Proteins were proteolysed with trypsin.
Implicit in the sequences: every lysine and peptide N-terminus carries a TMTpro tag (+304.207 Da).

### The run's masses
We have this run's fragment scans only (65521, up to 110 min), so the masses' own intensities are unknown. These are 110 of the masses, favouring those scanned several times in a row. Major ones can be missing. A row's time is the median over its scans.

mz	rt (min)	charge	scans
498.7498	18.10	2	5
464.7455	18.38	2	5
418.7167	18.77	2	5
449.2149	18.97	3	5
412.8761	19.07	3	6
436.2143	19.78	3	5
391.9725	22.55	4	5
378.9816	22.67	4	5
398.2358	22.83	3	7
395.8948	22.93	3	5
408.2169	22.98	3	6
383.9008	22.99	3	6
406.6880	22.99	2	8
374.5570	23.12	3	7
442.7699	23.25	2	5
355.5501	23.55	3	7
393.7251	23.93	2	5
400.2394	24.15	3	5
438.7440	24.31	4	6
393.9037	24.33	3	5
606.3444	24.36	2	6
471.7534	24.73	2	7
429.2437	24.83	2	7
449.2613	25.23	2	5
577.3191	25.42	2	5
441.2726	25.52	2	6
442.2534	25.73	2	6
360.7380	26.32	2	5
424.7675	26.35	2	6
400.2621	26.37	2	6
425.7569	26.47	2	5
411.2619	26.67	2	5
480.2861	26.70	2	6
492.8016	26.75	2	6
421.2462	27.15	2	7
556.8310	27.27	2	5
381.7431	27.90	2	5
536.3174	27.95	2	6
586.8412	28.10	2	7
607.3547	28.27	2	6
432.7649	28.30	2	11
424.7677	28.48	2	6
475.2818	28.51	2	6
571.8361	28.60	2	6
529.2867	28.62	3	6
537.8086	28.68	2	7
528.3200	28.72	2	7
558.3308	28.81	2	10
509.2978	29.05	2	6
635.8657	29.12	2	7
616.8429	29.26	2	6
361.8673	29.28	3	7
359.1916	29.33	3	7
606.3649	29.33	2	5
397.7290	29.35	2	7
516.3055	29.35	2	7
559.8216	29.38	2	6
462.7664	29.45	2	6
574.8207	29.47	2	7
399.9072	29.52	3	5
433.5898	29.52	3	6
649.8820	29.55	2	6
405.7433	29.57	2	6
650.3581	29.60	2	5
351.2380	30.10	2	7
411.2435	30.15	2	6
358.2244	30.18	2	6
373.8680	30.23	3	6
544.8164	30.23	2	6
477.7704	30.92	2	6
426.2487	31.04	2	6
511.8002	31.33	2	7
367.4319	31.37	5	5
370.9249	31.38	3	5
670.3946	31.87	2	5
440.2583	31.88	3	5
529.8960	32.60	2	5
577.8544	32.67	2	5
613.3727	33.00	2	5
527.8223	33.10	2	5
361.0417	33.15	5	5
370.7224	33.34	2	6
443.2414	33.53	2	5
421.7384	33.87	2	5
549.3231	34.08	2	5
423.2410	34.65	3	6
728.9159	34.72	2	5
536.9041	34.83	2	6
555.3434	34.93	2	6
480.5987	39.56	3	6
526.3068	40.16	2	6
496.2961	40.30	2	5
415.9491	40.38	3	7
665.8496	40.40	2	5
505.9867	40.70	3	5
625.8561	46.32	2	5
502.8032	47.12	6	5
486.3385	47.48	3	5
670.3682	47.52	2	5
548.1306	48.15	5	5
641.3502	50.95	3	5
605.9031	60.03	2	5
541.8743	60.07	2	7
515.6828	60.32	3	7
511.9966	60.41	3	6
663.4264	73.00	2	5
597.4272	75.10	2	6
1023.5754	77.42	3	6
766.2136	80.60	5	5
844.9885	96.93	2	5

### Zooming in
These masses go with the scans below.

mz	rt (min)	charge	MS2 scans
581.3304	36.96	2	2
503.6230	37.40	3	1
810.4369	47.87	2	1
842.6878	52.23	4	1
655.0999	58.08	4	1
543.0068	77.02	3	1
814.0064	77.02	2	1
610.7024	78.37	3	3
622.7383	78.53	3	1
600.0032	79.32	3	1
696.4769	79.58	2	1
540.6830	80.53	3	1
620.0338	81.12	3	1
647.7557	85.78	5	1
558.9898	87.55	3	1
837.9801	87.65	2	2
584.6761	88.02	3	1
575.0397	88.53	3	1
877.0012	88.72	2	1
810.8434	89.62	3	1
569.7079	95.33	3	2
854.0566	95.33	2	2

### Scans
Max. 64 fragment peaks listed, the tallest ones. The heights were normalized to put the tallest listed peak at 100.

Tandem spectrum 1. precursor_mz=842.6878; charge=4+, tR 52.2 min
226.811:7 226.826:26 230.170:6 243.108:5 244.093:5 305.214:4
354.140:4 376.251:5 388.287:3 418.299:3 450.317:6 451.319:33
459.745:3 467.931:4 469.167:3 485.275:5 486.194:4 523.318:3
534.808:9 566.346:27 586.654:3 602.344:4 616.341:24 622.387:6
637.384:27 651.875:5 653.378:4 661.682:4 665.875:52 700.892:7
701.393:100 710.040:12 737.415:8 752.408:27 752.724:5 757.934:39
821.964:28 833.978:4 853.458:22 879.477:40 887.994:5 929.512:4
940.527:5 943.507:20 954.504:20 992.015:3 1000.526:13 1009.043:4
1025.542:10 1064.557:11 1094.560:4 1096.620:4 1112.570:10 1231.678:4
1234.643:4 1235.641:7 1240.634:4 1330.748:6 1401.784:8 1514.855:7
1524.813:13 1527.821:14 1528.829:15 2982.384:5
Fragment annotation: 451.32: y1; 566.35: y2; 637.38: y3; 752.41: y4; 853.46: y5; 954.50: y6; 1025.54: y7; 1112.57: y8; 1240.63: y9; 418.30: b1; 485.28: b5^2; 534.81: b6^2; 1231.68: b7; 616.34: b7^2; 1330.75: b8; 665.88: b8^2; 1401.78: b9; 701.39: b9^2; 467.93: b9^3; 1514.86: b10; 757.93: b10^2; 821.96: b11^2; 879.48: b12^2; 586.65: b12^3; 943.51: b13^2; 1000.53: b14^2; 1064.56: b15^2; 710.04: b15^3; 752.72: b16^3; 1094.56: y8-H2O; 992.02: b14-NH3^2; 243.11: internal QN; 244.09: internal QD; 486.19: internal QDQN; 305.21: cleaved tag
Best hit: IHREEVYVAIQDQNQQSATTDADK (prob. 99%)
Apparently also in the isolation window: GVEGVTSVSDK, charge 2, m/z 843.48; its peaks: 653.38: y3; 940.53: y6; 1096.62: y8; 1235.64: b10

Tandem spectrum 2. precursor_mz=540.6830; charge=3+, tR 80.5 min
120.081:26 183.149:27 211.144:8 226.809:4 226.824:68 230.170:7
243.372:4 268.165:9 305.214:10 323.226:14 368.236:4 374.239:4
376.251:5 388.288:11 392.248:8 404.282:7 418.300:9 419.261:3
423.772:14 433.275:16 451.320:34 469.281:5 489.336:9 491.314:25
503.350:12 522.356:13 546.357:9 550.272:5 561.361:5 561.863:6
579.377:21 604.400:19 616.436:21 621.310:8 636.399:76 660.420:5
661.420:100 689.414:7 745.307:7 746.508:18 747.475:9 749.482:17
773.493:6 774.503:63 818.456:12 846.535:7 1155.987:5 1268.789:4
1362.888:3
Fragment annotation: 451.32: y1; 522.36: y2; 579.38: y3; 636.40: y4; 749.48: y5; 846.54: y6; 423.77: y6^2; 392.25: b1; 491.31: b2; 604.40: b3; 661.42: b4; 774.50: b5; 746.51: a5; 183.15: internal LP-CO; 211.14: internal LP; 268.17: internal GLP; 305.21: cleaved tag
Best hit: SVLGLPLGGAK (prob. 99%)

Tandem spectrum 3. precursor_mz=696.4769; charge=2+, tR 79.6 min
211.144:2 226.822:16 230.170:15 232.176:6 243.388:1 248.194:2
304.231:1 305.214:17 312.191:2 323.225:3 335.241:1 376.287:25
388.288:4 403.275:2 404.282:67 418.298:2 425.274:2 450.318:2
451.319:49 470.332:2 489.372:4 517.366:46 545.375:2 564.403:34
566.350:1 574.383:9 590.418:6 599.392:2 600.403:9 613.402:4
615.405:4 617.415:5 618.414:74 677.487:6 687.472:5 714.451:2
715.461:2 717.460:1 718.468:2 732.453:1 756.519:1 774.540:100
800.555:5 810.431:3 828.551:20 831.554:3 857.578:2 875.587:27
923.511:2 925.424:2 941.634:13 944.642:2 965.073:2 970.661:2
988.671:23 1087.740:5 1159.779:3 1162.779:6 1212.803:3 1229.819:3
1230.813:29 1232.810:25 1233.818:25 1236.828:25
Fragment annotation: 451.32: y1; 564.40: y2; 677.49: y3; 774.54: y4; 875.59: y5; 988.67: y6; 404.28: b1; 517.37: b2; 618.41: b3; 715.46: b4; 828.55: b5; 941.63: b6; 857.58: y5-H2O; 970.66: y6-H2O; 600.40: b3-H2O; 376.29: a1; 489.37: a2; 590.42: a3; 800.56: a5; 687.47: p-H2O^2; 211.14: internal PI; 312.19: internal LTP; 425.27: internal LTPI; 305.21: cleaved tag
Best hit: VLTPILK (prob. 90%)

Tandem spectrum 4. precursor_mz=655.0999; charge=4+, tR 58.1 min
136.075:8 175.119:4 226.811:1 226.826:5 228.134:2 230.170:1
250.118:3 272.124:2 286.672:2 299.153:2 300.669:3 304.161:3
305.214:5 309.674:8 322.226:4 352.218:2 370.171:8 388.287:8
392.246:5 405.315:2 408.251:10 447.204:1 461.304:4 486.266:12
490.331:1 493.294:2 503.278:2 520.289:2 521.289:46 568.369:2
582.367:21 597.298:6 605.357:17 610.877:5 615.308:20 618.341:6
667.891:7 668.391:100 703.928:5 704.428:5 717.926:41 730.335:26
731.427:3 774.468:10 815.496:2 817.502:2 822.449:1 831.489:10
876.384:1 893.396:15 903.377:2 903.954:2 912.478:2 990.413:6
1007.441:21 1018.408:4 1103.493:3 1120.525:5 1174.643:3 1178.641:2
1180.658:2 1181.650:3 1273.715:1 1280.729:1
Fragment annotation: no ion series assigned
Best hit: unassigned

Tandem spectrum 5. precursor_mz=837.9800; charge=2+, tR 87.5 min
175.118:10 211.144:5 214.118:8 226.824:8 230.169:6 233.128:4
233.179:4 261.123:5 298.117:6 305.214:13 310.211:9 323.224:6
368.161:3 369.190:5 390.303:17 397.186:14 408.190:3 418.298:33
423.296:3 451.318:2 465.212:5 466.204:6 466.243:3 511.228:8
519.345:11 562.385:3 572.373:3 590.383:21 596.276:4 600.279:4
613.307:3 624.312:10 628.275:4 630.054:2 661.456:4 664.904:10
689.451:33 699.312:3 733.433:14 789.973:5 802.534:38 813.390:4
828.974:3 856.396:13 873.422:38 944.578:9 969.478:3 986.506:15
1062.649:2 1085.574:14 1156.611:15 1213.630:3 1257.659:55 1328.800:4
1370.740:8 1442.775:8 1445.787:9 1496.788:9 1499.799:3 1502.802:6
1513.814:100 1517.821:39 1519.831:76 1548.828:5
Fragment annotation: 175.12: y1; 466.24: y4; 613.31: y5; 873.42: y7; 986.51: y8; 1085.57: y9; 1156.61: y10; 1257.66: y11; 418.30: b1; 519.35: b2; 590.38: b3; 689.45: b4; 802.53: b5; 1062.65: b7; 596.28: y5-NH3; 856.40: y7-NH3; 969.48: y8-NH3; 572.37: b3-H2O; 390.30: a1; 562.39: a3; 661.46: a4; 828.97: p-H2O^2; 211.14: internal IP; 233.13: internal PY-CO; 261.12: internal PY; 310.21: internal VIP; 368.16: internal YFG; 408.19: internal PYF; 465.21: internal PYFG; 628.28: internal PYFGY; 699.31: internal PYFGYA; 305.21: cleaved tag
Best hit: ITAVIPYFGYAR (prob. 99%)

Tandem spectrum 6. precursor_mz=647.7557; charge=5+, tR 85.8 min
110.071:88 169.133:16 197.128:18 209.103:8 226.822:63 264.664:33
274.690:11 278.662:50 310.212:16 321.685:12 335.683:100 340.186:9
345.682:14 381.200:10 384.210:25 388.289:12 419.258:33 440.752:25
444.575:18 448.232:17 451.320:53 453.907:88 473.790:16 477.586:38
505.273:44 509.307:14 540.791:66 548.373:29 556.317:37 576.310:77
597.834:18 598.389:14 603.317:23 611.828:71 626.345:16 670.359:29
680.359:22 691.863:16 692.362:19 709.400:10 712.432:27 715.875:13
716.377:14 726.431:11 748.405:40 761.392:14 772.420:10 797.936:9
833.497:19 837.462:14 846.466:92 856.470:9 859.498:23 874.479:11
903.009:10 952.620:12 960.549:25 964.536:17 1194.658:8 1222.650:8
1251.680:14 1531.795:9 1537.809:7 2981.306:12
Fragment annotation: 451.32: y1; 598.39: y2; 712.43: y3; 859.50: y4; 960.55: y5; 1194.66: y7; 597.83: y7^2; 1251.68: y8; 626.35: y8^2; 691.86: y9^2; 748.41: y10^2; 797.94: y11^2; 846.47: y12^2; 903.01: y13^2; 419.26: b2; 556.32: b3; 278.66: b3^2; 670.36: b4; 335.68: b4^2; 384.21: b5^2; 440.75: b6^2; 505.27: b7^2; 540.79: b8^2; 576.31: b9^2; 1222.65: b10; 611.83: b10^2; 680.36: b11^2; 453.91: b11^3; 715.88: b12^2; 477.59: b12^3; 772.42: b13^2; 837.46: y12-H2O^2; 603.32: b10-NH3^2; 169.13: internal PV-CO; 197.13: internal PV; 209.10: internal AH; 310.21: internal IPV; 340.19: internal PLE; 110.07: imm(H); 692.36: y9^2+i; 716.38: b12^2+i
Best hit: GGHNPLEAAAHAIPVLMGPHTFNFK (prob. 99%)

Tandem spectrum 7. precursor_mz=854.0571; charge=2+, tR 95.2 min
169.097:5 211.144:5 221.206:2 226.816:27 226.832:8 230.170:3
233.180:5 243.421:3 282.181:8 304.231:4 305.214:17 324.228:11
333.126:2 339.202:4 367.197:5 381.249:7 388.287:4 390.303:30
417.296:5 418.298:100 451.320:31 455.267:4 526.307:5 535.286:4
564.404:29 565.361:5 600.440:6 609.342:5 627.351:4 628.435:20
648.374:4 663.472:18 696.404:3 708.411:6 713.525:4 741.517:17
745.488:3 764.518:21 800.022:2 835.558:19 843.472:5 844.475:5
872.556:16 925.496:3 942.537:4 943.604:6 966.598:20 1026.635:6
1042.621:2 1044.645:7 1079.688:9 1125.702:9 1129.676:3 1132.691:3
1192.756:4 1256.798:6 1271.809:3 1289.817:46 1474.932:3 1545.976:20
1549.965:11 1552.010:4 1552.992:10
Fragment annotation: 451.32: y1; 564.40: y2; 663.47: y3; 764.52: y4; 835.56: y5; 966.60: y6; 1079.69: y7; 1192.76: y8; 1289.82: y9; 418.30: b1; 628.44: b3; 741.52: b4; 872.56: b5; 943.60: b6; 1044.65: b7; 1256.80: b9; 1271.81: y9-H2O; 1026.64: b7-H2O; 1125.70: b8-H2O; 390.30: a1; 600.44: a3; 713.53: a4; 211.14: internal PL; 324.23: internal PLL; 455.27: internal PLLM; 526.31: internal PLLMA; 627.35: internal PLLMAT; 305.21: cleaved tag
Best hit: LPLLMATVLK (prob. 99%)

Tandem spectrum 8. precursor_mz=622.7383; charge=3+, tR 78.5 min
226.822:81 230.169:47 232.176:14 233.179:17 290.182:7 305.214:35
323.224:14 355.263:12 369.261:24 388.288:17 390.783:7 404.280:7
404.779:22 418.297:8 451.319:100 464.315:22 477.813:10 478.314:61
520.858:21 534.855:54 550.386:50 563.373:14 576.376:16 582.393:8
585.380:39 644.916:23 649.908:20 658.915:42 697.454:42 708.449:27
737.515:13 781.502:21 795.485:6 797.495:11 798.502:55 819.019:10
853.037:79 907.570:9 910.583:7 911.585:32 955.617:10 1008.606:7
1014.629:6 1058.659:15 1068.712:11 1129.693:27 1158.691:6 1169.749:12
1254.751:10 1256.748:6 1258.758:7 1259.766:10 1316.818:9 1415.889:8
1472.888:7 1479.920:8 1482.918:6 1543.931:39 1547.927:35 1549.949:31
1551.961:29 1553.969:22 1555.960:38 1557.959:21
Fragment annotation: 451.32: y1; 550.39: y2; 697.45: y3; 798.50: y4; 911.59: y5; 1058.66: y6; 1129.69: y7; 737.52: b1; 369.26: b1^2; 404.78: b2^2; 955.62: b3; 478.31: b3^2; 1068.71: b4; 534.86: b4^2; 1169.75: b5; 585.38: b5^2; 1316.82: b6; 658.92: b6^2; 1415.89: b7; 708.45: b7^2; 576.38: b5-H2O^2; 649.91: b6-H2O^2; 305.21: cleaved tag
Best hit: KAFLTFVK (prob. 99%)

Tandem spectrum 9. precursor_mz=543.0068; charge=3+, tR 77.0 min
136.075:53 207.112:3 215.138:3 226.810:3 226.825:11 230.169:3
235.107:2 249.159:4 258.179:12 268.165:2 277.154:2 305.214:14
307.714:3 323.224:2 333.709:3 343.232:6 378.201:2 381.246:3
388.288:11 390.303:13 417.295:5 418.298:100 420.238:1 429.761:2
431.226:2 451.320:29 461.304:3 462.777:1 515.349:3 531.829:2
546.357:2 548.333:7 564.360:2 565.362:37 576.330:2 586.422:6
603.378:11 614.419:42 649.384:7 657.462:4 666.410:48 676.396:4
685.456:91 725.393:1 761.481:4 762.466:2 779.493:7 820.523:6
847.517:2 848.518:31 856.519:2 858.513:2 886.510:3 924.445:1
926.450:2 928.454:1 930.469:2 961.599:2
Fragment annotation: 451.32: y1; 565.36: y2; 666.41: y3; 333.71: y3^2; 779.49: y4; 418.30: b1; 515.35: b2; 614.42: b3; 685.46: b4; 848.52: b5; 961.60: b6; 548.33: y2-NH3; 649.38: y3-NH3; 761.48: y4-H2O; 762.47: y4-NH3; 381.25: y4-H2O^2; 462.78: y5-H2O^2; 390.30: a1; 586.42: a3; 657.46: a4; 820.52: a5; 207.11: internal AY-CO; 215.14: internal LT; 235.11: internal AY; 249.16: internal YL-CO; 268.17: internal PVA; 277.15: internal YL; 378.20: internal YLT; 431.23: internal PVAY; 136.08: imm(Y); 305.21: cleaved tag
Best hit: IPVAYLTNK (prob. 99%)

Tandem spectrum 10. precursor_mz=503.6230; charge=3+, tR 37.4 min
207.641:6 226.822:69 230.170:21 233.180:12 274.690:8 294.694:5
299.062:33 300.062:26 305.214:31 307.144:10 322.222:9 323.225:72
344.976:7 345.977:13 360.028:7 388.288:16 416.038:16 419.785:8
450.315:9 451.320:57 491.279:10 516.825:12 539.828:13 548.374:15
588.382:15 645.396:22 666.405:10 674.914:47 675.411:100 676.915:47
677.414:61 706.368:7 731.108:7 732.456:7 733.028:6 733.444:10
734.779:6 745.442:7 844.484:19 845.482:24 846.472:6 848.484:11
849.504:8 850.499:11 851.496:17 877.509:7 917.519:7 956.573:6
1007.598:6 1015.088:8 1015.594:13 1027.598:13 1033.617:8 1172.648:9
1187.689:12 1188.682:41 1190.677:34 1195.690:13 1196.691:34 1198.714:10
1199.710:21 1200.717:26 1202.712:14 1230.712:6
Fragment annotation: 451.32: y1; 548.37: y2; 274.69: y2^2; 732.46: y4; 491.28: b2; 706.37: b4; 305.21: cleaved tag
Best hit: DASQAPSPK (prob. 90%)

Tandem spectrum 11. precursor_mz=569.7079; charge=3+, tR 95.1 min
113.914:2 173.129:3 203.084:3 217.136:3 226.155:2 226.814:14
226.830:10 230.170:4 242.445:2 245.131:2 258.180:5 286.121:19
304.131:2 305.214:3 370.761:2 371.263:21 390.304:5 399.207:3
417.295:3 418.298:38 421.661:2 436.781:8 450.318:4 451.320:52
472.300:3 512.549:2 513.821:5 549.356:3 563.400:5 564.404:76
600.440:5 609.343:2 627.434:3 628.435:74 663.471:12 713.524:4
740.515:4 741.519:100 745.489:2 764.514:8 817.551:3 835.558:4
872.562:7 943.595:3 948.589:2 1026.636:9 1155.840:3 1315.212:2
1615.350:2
Same neutral mass as scan 7, at another charge and at about the same time. The peaks in common include scan 7's b4, b5, b6, y1, y2, y3, y4 and y5.
Fragment annotation: 451.32: y1; 564.40: y2; 663.47: y3; 764.51: y4; 835.56: y5; 418.30: b1; 628.44: b3; 741.52: b4; 872.56: b5; 943.60: b6; 817.55: y5-H2O; 948.59: y6-H2O; 1026.64: b7-H2O; 390.30: a1; 600.44: a3; 713.52: a4; 203.08: internal MA; 217.14: internal LM-CO; 245.13: internal LM; 286.12: internal MAT-H2O; 304.13: internal MAT; 305.21: cleaved tag
Best hit: LPLLMATVLK (prob. 99%)

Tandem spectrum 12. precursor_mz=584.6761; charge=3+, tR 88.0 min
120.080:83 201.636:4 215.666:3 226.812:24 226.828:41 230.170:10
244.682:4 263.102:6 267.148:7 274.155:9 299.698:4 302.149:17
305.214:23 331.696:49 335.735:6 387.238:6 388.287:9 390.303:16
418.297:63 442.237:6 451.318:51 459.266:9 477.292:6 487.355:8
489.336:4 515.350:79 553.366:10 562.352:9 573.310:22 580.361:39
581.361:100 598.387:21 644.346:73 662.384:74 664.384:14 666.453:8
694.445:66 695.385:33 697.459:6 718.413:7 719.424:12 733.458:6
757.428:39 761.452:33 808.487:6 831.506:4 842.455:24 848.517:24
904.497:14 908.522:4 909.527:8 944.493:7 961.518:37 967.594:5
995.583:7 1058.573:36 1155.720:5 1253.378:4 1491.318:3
Fragment annotation: 459.27: y4; 573.31: y5; 644.35: y6; 757.43: y7; 904.50: y8; 961.52: y9; 1058.57: y10; 418.30: b1; 581.36: b2; 694.45: b3; 848.52: b5; 995.58: b6; 442.24: y4-NH3; 944.49: y9-NH3; 390.30: a1; 553.37: a2; 666.45: a3; 967.59: a6; 302.15: internal PGF; 120.08: imm(F); 305.21: cleaved tag
Best hit: LYLPGFLANNGIR (prob. 99%)

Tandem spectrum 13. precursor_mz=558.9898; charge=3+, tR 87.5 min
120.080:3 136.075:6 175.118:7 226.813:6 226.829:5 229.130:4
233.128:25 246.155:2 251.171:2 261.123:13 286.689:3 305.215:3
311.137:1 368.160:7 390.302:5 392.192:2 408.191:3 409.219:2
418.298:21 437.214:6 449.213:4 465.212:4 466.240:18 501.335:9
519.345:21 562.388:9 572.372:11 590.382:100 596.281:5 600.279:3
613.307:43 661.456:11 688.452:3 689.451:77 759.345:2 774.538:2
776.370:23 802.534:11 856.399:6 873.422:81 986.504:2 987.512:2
Same neutral mass as scan 5, in a different charge state and at about the same time. Shared peaks include scan 5's b3, b4, b5, y1, y4, y5, y7 and y8.
Fragment annotation: 175.12: y1; 246.16: y2; 409.22: y3; 466.24: y4; 613.31: y5; 776.37: y6; 873.42: y7; 437.21: y7^2; 986.50: y8; 418.30: b1; 519.35: b2; 590.38: b3; 689.45: b4; 802.53: b5; 229.13: y2-NH3; 392.19: y3-NH3; 449.21: y4-NH3; 596.28: y5-NH3; 759.35: y6-NH3; 856.40: y7-NH3; 501.34: b2-H2O; 572.37: b3-H2O; 390.30: a1; 562.39: a3; 661.46: a4; 774.54: a5; 233.13: internal PY-CO; 261.12: internal PY; 311.14: internal YF; 368.16: internal YFG; 408.19: internal PYF; 465.21: internal PYFG; 120.08: imm(F); 136.08: imm(Y); 305.22: cleaved tag; 987.51: y8+i
Best hit: ITAVIPYFGYAR (prob. 99%)

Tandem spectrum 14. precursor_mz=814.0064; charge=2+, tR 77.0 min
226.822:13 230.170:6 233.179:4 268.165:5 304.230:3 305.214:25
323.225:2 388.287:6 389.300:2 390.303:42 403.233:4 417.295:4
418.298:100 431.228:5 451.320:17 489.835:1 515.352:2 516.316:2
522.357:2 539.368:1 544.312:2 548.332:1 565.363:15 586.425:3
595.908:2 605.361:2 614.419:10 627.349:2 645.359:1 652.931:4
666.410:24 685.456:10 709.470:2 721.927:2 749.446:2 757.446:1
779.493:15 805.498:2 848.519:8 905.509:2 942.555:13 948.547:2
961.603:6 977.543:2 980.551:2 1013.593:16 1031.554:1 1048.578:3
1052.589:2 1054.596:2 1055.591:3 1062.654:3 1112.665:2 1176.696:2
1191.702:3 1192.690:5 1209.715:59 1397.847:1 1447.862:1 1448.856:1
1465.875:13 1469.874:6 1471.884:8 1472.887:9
Same neutral mass as scan 9, in a different charge state and at about the same time. The peaks in common include scan 9's b3, b4, b5, b6, y1, y2, y3 and y4.
Fragment annotation: 451.32: y1; 565.36: y2; 666.41: y3; 779.49: y4; 942.56: y5; 1013.59: y6; 1112.67: y7; 1209.72: y8; 605.36: y8^2; 418.30: b1; 515.35: b2; 614.42: b3; 685.46: b4; 848.52: b5; 961.60: b6; 1062.65: b7; 1176.70: b8; 548.33: y2-NH3; 1191.70: y8-H2O; 1192.69: y8-NH3; 390.30: a1; 586.43: a3; 805.50: p-NH3^2; 268.17: internal PVA; 431.23: internal PVAY; 544.31: internal PVAYL; 645.36: internal PVAYLT; 305.21: cleaved tag
Best hit: IPVAYLTNK (prob. 99%)

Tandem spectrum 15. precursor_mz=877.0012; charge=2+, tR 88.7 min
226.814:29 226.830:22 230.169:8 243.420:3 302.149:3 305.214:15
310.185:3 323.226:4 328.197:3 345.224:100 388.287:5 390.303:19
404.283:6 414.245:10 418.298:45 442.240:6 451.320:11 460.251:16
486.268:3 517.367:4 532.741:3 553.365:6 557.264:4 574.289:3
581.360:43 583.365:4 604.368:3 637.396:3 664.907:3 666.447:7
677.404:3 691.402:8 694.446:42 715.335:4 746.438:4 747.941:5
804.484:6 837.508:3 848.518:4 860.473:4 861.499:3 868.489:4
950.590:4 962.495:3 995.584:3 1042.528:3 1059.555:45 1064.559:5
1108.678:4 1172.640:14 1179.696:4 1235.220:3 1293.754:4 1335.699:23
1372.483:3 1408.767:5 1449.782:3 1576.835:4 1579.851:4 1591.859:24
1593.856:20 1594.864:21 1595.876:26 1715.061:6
Relative to scan 12, the neutral mass is about 0.98 Da heavier. The peaks in common include that scan's b1, b2, b3, b5 and b6. Shifted by that mass: that scan's y4 to 460.25, y5 to 574.29, y9 to 962.50, y10 to 1059.56.
Fragment annotation: 345.22: y3; 460.25: y4; 574.29: y5; 962.50: y9; 1059.56: y10; 1172.64: y11; 1335.70: y12; 418.30: b1; 581.36: b2; 694.45: b3; 848.52: b5; 995.58: b6; 1108.68: b7; 1179.70: b8; 1293.75: b9; 1408.77: b10; 328.20: y3-NH3; 442.24: y4-H2O; 557.26: y5-NH3; 1042.53: y10-NH3; 390.30: a1; 553.37: a2; 666.45: a3; 868.49: p-NH3^2; 302.15: internal PGF; 486.27: internal PGFLA; 305.21: cleaved tag
Best hit: LYLPGFLANN(deam)GIR (prob. 99%)

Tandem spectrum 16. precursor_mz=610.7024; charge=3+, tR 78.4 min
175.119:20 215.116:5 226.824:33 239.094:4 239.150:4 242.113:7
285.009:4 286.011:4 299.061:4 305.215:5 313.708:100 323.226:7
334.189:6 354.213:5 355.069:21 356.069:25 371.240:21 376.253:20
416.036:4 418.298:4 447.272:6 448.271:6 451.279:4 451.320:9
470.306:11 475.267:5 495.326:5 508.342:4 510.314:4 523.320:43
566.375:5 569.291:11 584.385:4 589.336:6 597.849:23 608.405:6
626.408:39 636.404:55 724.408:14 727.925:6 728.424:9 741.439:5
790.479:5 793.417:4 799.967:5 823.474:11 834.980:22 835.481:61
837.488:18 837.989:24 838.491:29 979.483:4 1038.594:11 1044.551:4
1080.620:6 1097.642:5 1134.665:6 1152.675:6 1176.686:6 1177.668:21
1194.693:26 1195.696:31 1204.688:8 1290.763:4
Fragment annotation: 175.12: y1; 371.24: y3; 626.41: y5; 313.71: y5^2; 741.44: y6; 1097.64: y10; 1194.69: y11; 597.85: y11^2; 727.93: y13^2; 376.25: b1; 523.32: b2; 636.40: b3; 790.48: b5; 1204.69: b9; 354.21: y3-NH3; 510.31: y4-NH3; 724.41: y6-NH3; 823.47: y7-NH3; 1080.62: y10-NH3; 1176.69: y11-H2O; 1177.67: y11-NH3; 589.34: y11-NH3^2; 1290.76: y12-NH3; 495.33: a2; 608.41: a3; 242.11: internal PGS; 569.29: internal PGSLVD; 305.22: cleaved tag; 728.42: y13^2+i; 1195.70: y11+i
Best hit: AFLPGSLVDVRPVR (prob. 99%)

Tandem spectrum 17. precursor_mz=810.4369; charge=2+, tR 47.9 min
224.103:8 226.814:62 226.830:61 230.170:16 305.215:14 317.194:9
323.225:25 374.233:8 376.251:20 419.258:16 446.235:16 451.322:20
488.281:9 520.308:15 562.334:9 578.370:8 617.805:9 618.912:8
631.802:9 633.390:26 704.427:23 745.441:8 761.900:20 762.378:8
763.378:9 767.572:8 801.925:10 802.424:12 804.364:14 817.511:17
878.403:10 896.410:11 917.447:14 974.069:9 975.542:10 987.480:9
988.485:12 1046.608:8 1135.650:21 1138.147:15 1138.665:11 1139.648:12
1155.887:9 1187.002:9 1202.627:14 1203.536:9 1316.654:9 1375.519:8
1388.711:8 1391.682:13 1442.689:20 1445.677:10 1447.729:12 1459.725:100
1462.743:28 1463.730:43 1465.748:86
Fragment annotation: 317.19: y3; 446.24: y4; 987.48: y10; 419.26: b1; 520.31: b2; 633.39: b3; 704.43: b4; 817.51: b5; 801.93: p-NH3^2; 305.22: cleaved tag; 802.42: p-NH3^2+i
Best hit: NTLAIGGNEEAAR (prob. 90%)

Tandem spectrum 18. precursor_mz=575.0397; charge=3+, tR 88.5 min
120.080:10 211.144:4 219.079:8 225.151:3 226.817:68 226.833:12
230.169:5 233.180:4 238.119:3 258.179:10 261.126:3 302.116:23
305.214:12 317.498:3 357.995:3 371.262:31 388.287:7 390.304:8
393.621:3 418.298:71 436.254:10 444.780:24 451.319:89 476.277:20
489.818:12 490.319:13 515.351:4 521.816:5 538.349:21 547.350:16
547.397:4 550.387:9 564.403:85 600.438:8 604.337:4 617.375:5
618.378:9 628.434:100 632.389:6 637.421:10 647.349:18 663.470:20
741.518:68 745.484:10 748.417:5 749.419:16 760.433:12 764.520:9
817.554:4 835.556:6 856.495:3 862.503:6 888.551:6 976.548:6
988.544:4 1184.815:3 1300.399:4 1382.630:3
Relative to scan 11, this peptide measures about 16.00 Da heavier. Recurring here: scan 11's b1, b3, b4, y1, y2, y3, y4 and y5. Shifted by that mass: scan 11's b5 to 888.55.
Fragment annotation: 451.32: y1; 564.40: y2; 663.47: y3; 764.52: y4; 835.56: y5; 418.30: b1; 515.35: b2; 628.43: b3; 741.52: b4; 888.55: b5; 390.30: a1; 600.44: a3; 211.14: internal PL; 219.08: internal M(ox)A; 261.13: internal LM(ox); 305.21: cleaved tag
Best hit: LPLLM(ox)ATVLK (prob. 99%)
Apparently also in the isolation window: LAEMINLVSK, charge 3, m/z 576.02; its peaks: 538.35: y2; 618.38: b3; 637.42: y3; 749.42: b4; 862.50: b5; 976.55: b6

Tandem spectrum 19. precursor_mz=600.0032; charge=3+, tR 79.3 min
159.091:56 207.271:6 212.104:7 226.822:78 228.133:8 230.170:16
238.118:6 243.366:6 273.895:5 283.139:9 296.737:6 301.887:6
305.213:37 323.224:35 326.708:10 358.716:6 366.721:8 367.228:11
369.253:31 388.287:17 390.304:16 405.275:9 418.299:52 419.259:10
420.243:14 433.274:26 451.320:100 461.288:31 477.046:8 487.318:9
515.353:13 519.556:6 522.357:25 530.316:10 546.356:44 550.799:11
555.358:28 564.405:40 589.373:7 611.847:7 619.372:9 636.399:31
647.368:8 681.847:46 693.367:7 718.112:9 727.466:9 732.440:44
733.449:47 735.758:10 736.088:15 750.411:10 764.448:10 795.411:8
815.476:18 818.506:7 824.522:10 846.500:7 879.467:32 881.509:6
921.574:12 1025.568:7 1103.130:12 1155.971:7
Fragment annotation: 451.32: y1; 522.36: y2; 636.40: y3; 733.45: y4; 367.23: y4^2; 433.27: b1; 546.36: b2; 732.44: b3; 879.47: b4; 619.37: y3-NH3; 358.72: y4-NH3^2; 815.48: b4-CH4SO; 405.28: a1; 283.14: internal PNA; 159.09: imm(W); 305.21: cleaved tag
Best hit: QLWM(ox)WPNAK (prob. 99%)

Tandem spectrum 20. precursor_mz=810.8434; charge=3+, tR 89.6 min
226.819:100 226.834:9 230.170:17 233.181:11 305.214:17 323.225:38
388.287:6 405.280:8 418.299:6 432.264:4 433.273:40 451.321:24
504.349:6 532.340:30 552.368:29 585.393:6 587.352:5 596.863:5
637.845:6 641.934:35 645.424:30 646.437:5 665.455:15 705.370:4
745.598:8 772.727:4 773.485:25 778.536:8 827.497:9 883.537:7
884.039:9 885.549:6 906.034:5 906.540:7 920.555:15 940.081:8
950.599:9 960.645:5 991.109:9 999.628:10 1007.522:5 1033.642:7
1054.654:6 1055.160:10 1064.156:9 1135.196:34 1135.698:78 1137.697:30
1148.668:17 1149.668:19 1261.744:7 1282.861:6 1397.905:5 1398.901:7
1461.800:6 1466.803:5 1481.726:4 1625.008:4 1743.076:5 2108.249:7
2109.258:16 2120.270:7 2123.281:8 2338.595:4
Fragment annotation: no ion series assigned
Best hit: unidentified

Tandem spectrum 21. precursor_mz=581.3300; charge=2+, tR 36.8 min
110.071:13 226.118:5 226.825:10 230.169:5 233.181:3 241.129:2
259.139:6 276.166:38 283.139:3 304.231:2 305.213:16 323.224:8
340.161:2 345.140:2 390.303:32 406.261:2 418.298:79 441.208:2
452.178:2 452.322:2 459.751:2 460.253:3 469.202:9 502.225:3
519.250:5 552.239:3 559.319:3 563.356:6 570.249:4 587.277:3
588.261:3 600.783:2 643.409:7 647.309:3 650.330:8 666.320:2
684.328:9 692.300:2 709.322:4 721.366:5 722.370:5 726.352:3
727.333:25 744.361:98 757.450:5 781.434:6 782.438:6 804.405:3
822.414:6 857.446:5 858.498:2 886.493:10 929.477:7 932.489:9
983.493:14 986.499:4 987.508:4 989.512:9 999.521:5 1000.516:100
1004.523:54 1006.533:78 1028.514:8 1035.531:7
Fragment annotation: 276.17: y2; 519.25: y5; 647.31: y6; 744.36: y7; 418.30: b1; 643.41: b3; 757.45: b5; 886.49: b6; 259.14: y2-NH3; 502.23: y5-NH3; 726.35: y7-H2O; 727.33: y7-NH3; 390.30: a1; 858.50: a6; 283.14: internal PQG; 340.16: internal PQGG; 345.14: internal GGET; 469.20: internal PQGGE; 570.25: internal PQGGET; 305.21: cleaved tag
Best hit: IPQGGETR (prob. 98%)

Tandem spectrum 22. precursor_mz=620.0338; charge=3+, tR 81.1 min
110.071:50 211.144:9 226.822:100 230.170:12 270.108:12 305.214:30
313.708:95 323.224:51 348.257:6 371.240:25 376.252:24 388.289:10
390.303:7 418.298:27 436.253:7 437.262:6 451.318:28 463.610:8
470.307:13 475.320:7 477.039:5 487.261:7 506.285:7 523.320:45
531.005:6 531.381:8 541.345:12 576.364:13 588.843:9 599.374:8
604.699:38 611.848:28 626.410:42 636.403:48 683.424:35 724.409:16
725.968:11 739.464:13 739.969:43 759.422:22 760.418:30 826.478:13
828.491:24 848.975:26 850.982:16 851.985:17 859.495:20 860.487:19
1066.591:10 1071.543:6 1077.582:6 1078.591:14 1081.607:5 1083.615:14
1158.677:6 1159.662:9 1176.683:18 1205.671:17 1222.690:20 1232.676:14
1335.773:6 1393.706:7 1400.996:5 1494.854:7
Fragment annotation: 371.24: y3; 626.41: y5; 313.71: y5^2; 1222.69: y11; 611.85: y11^2; 1335.77: y12; 376.25: b1; 523.32: b2; 636.40: b3; 1232.68: b9; 724.41: y6-NH3; 1205.67: y11-NH3; 348.26: a1; 270.11: internal PGS(fo); 305.21: cleaved tag
Best hit: AFLPGS(fo)LVDVRPVR (prob. 25%)

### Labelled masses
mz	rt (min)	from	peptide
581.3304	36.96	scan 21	IPQGGETR
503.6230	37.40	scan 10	DASQAPSPK
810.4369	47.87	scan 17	NTLAIGGNEEAAR
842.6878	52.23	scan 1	IHREEVYVAIQDQNQQSATTDADK
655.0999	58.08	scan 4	unassigned
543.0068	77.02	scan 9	IPVAYLTNK
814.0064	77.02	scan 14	IPVAYLTNK
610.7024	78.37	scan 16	AFLPGSLVDVRPVR
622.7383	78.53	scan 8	KAFLTFVK
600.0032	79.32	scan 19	QLWM(ox)WPNAK
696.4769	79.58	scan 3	VLTPILK
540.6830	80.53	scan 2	SVLGLPLGGAK
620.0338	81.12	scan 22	AFLPGS(fo)LVDVRPVR (only a guess)
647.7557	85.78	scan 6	GGHNPLEAAAHAIPVLMGPHTFNFK
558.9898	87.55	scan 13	ITAVIPYFGYAR
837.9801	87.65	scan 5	ITAVIPYFGYAR
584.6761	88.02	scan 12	LYLPGFLANNGIR
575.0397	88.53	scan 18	LPLLM(ox)ATVLK
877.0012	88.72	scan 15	LYLPGFLANN(deam)GIR
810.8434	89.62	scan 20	unassigned
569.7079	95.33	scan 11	LPLLMATVLK
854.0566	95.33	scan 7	LPLLMATVLK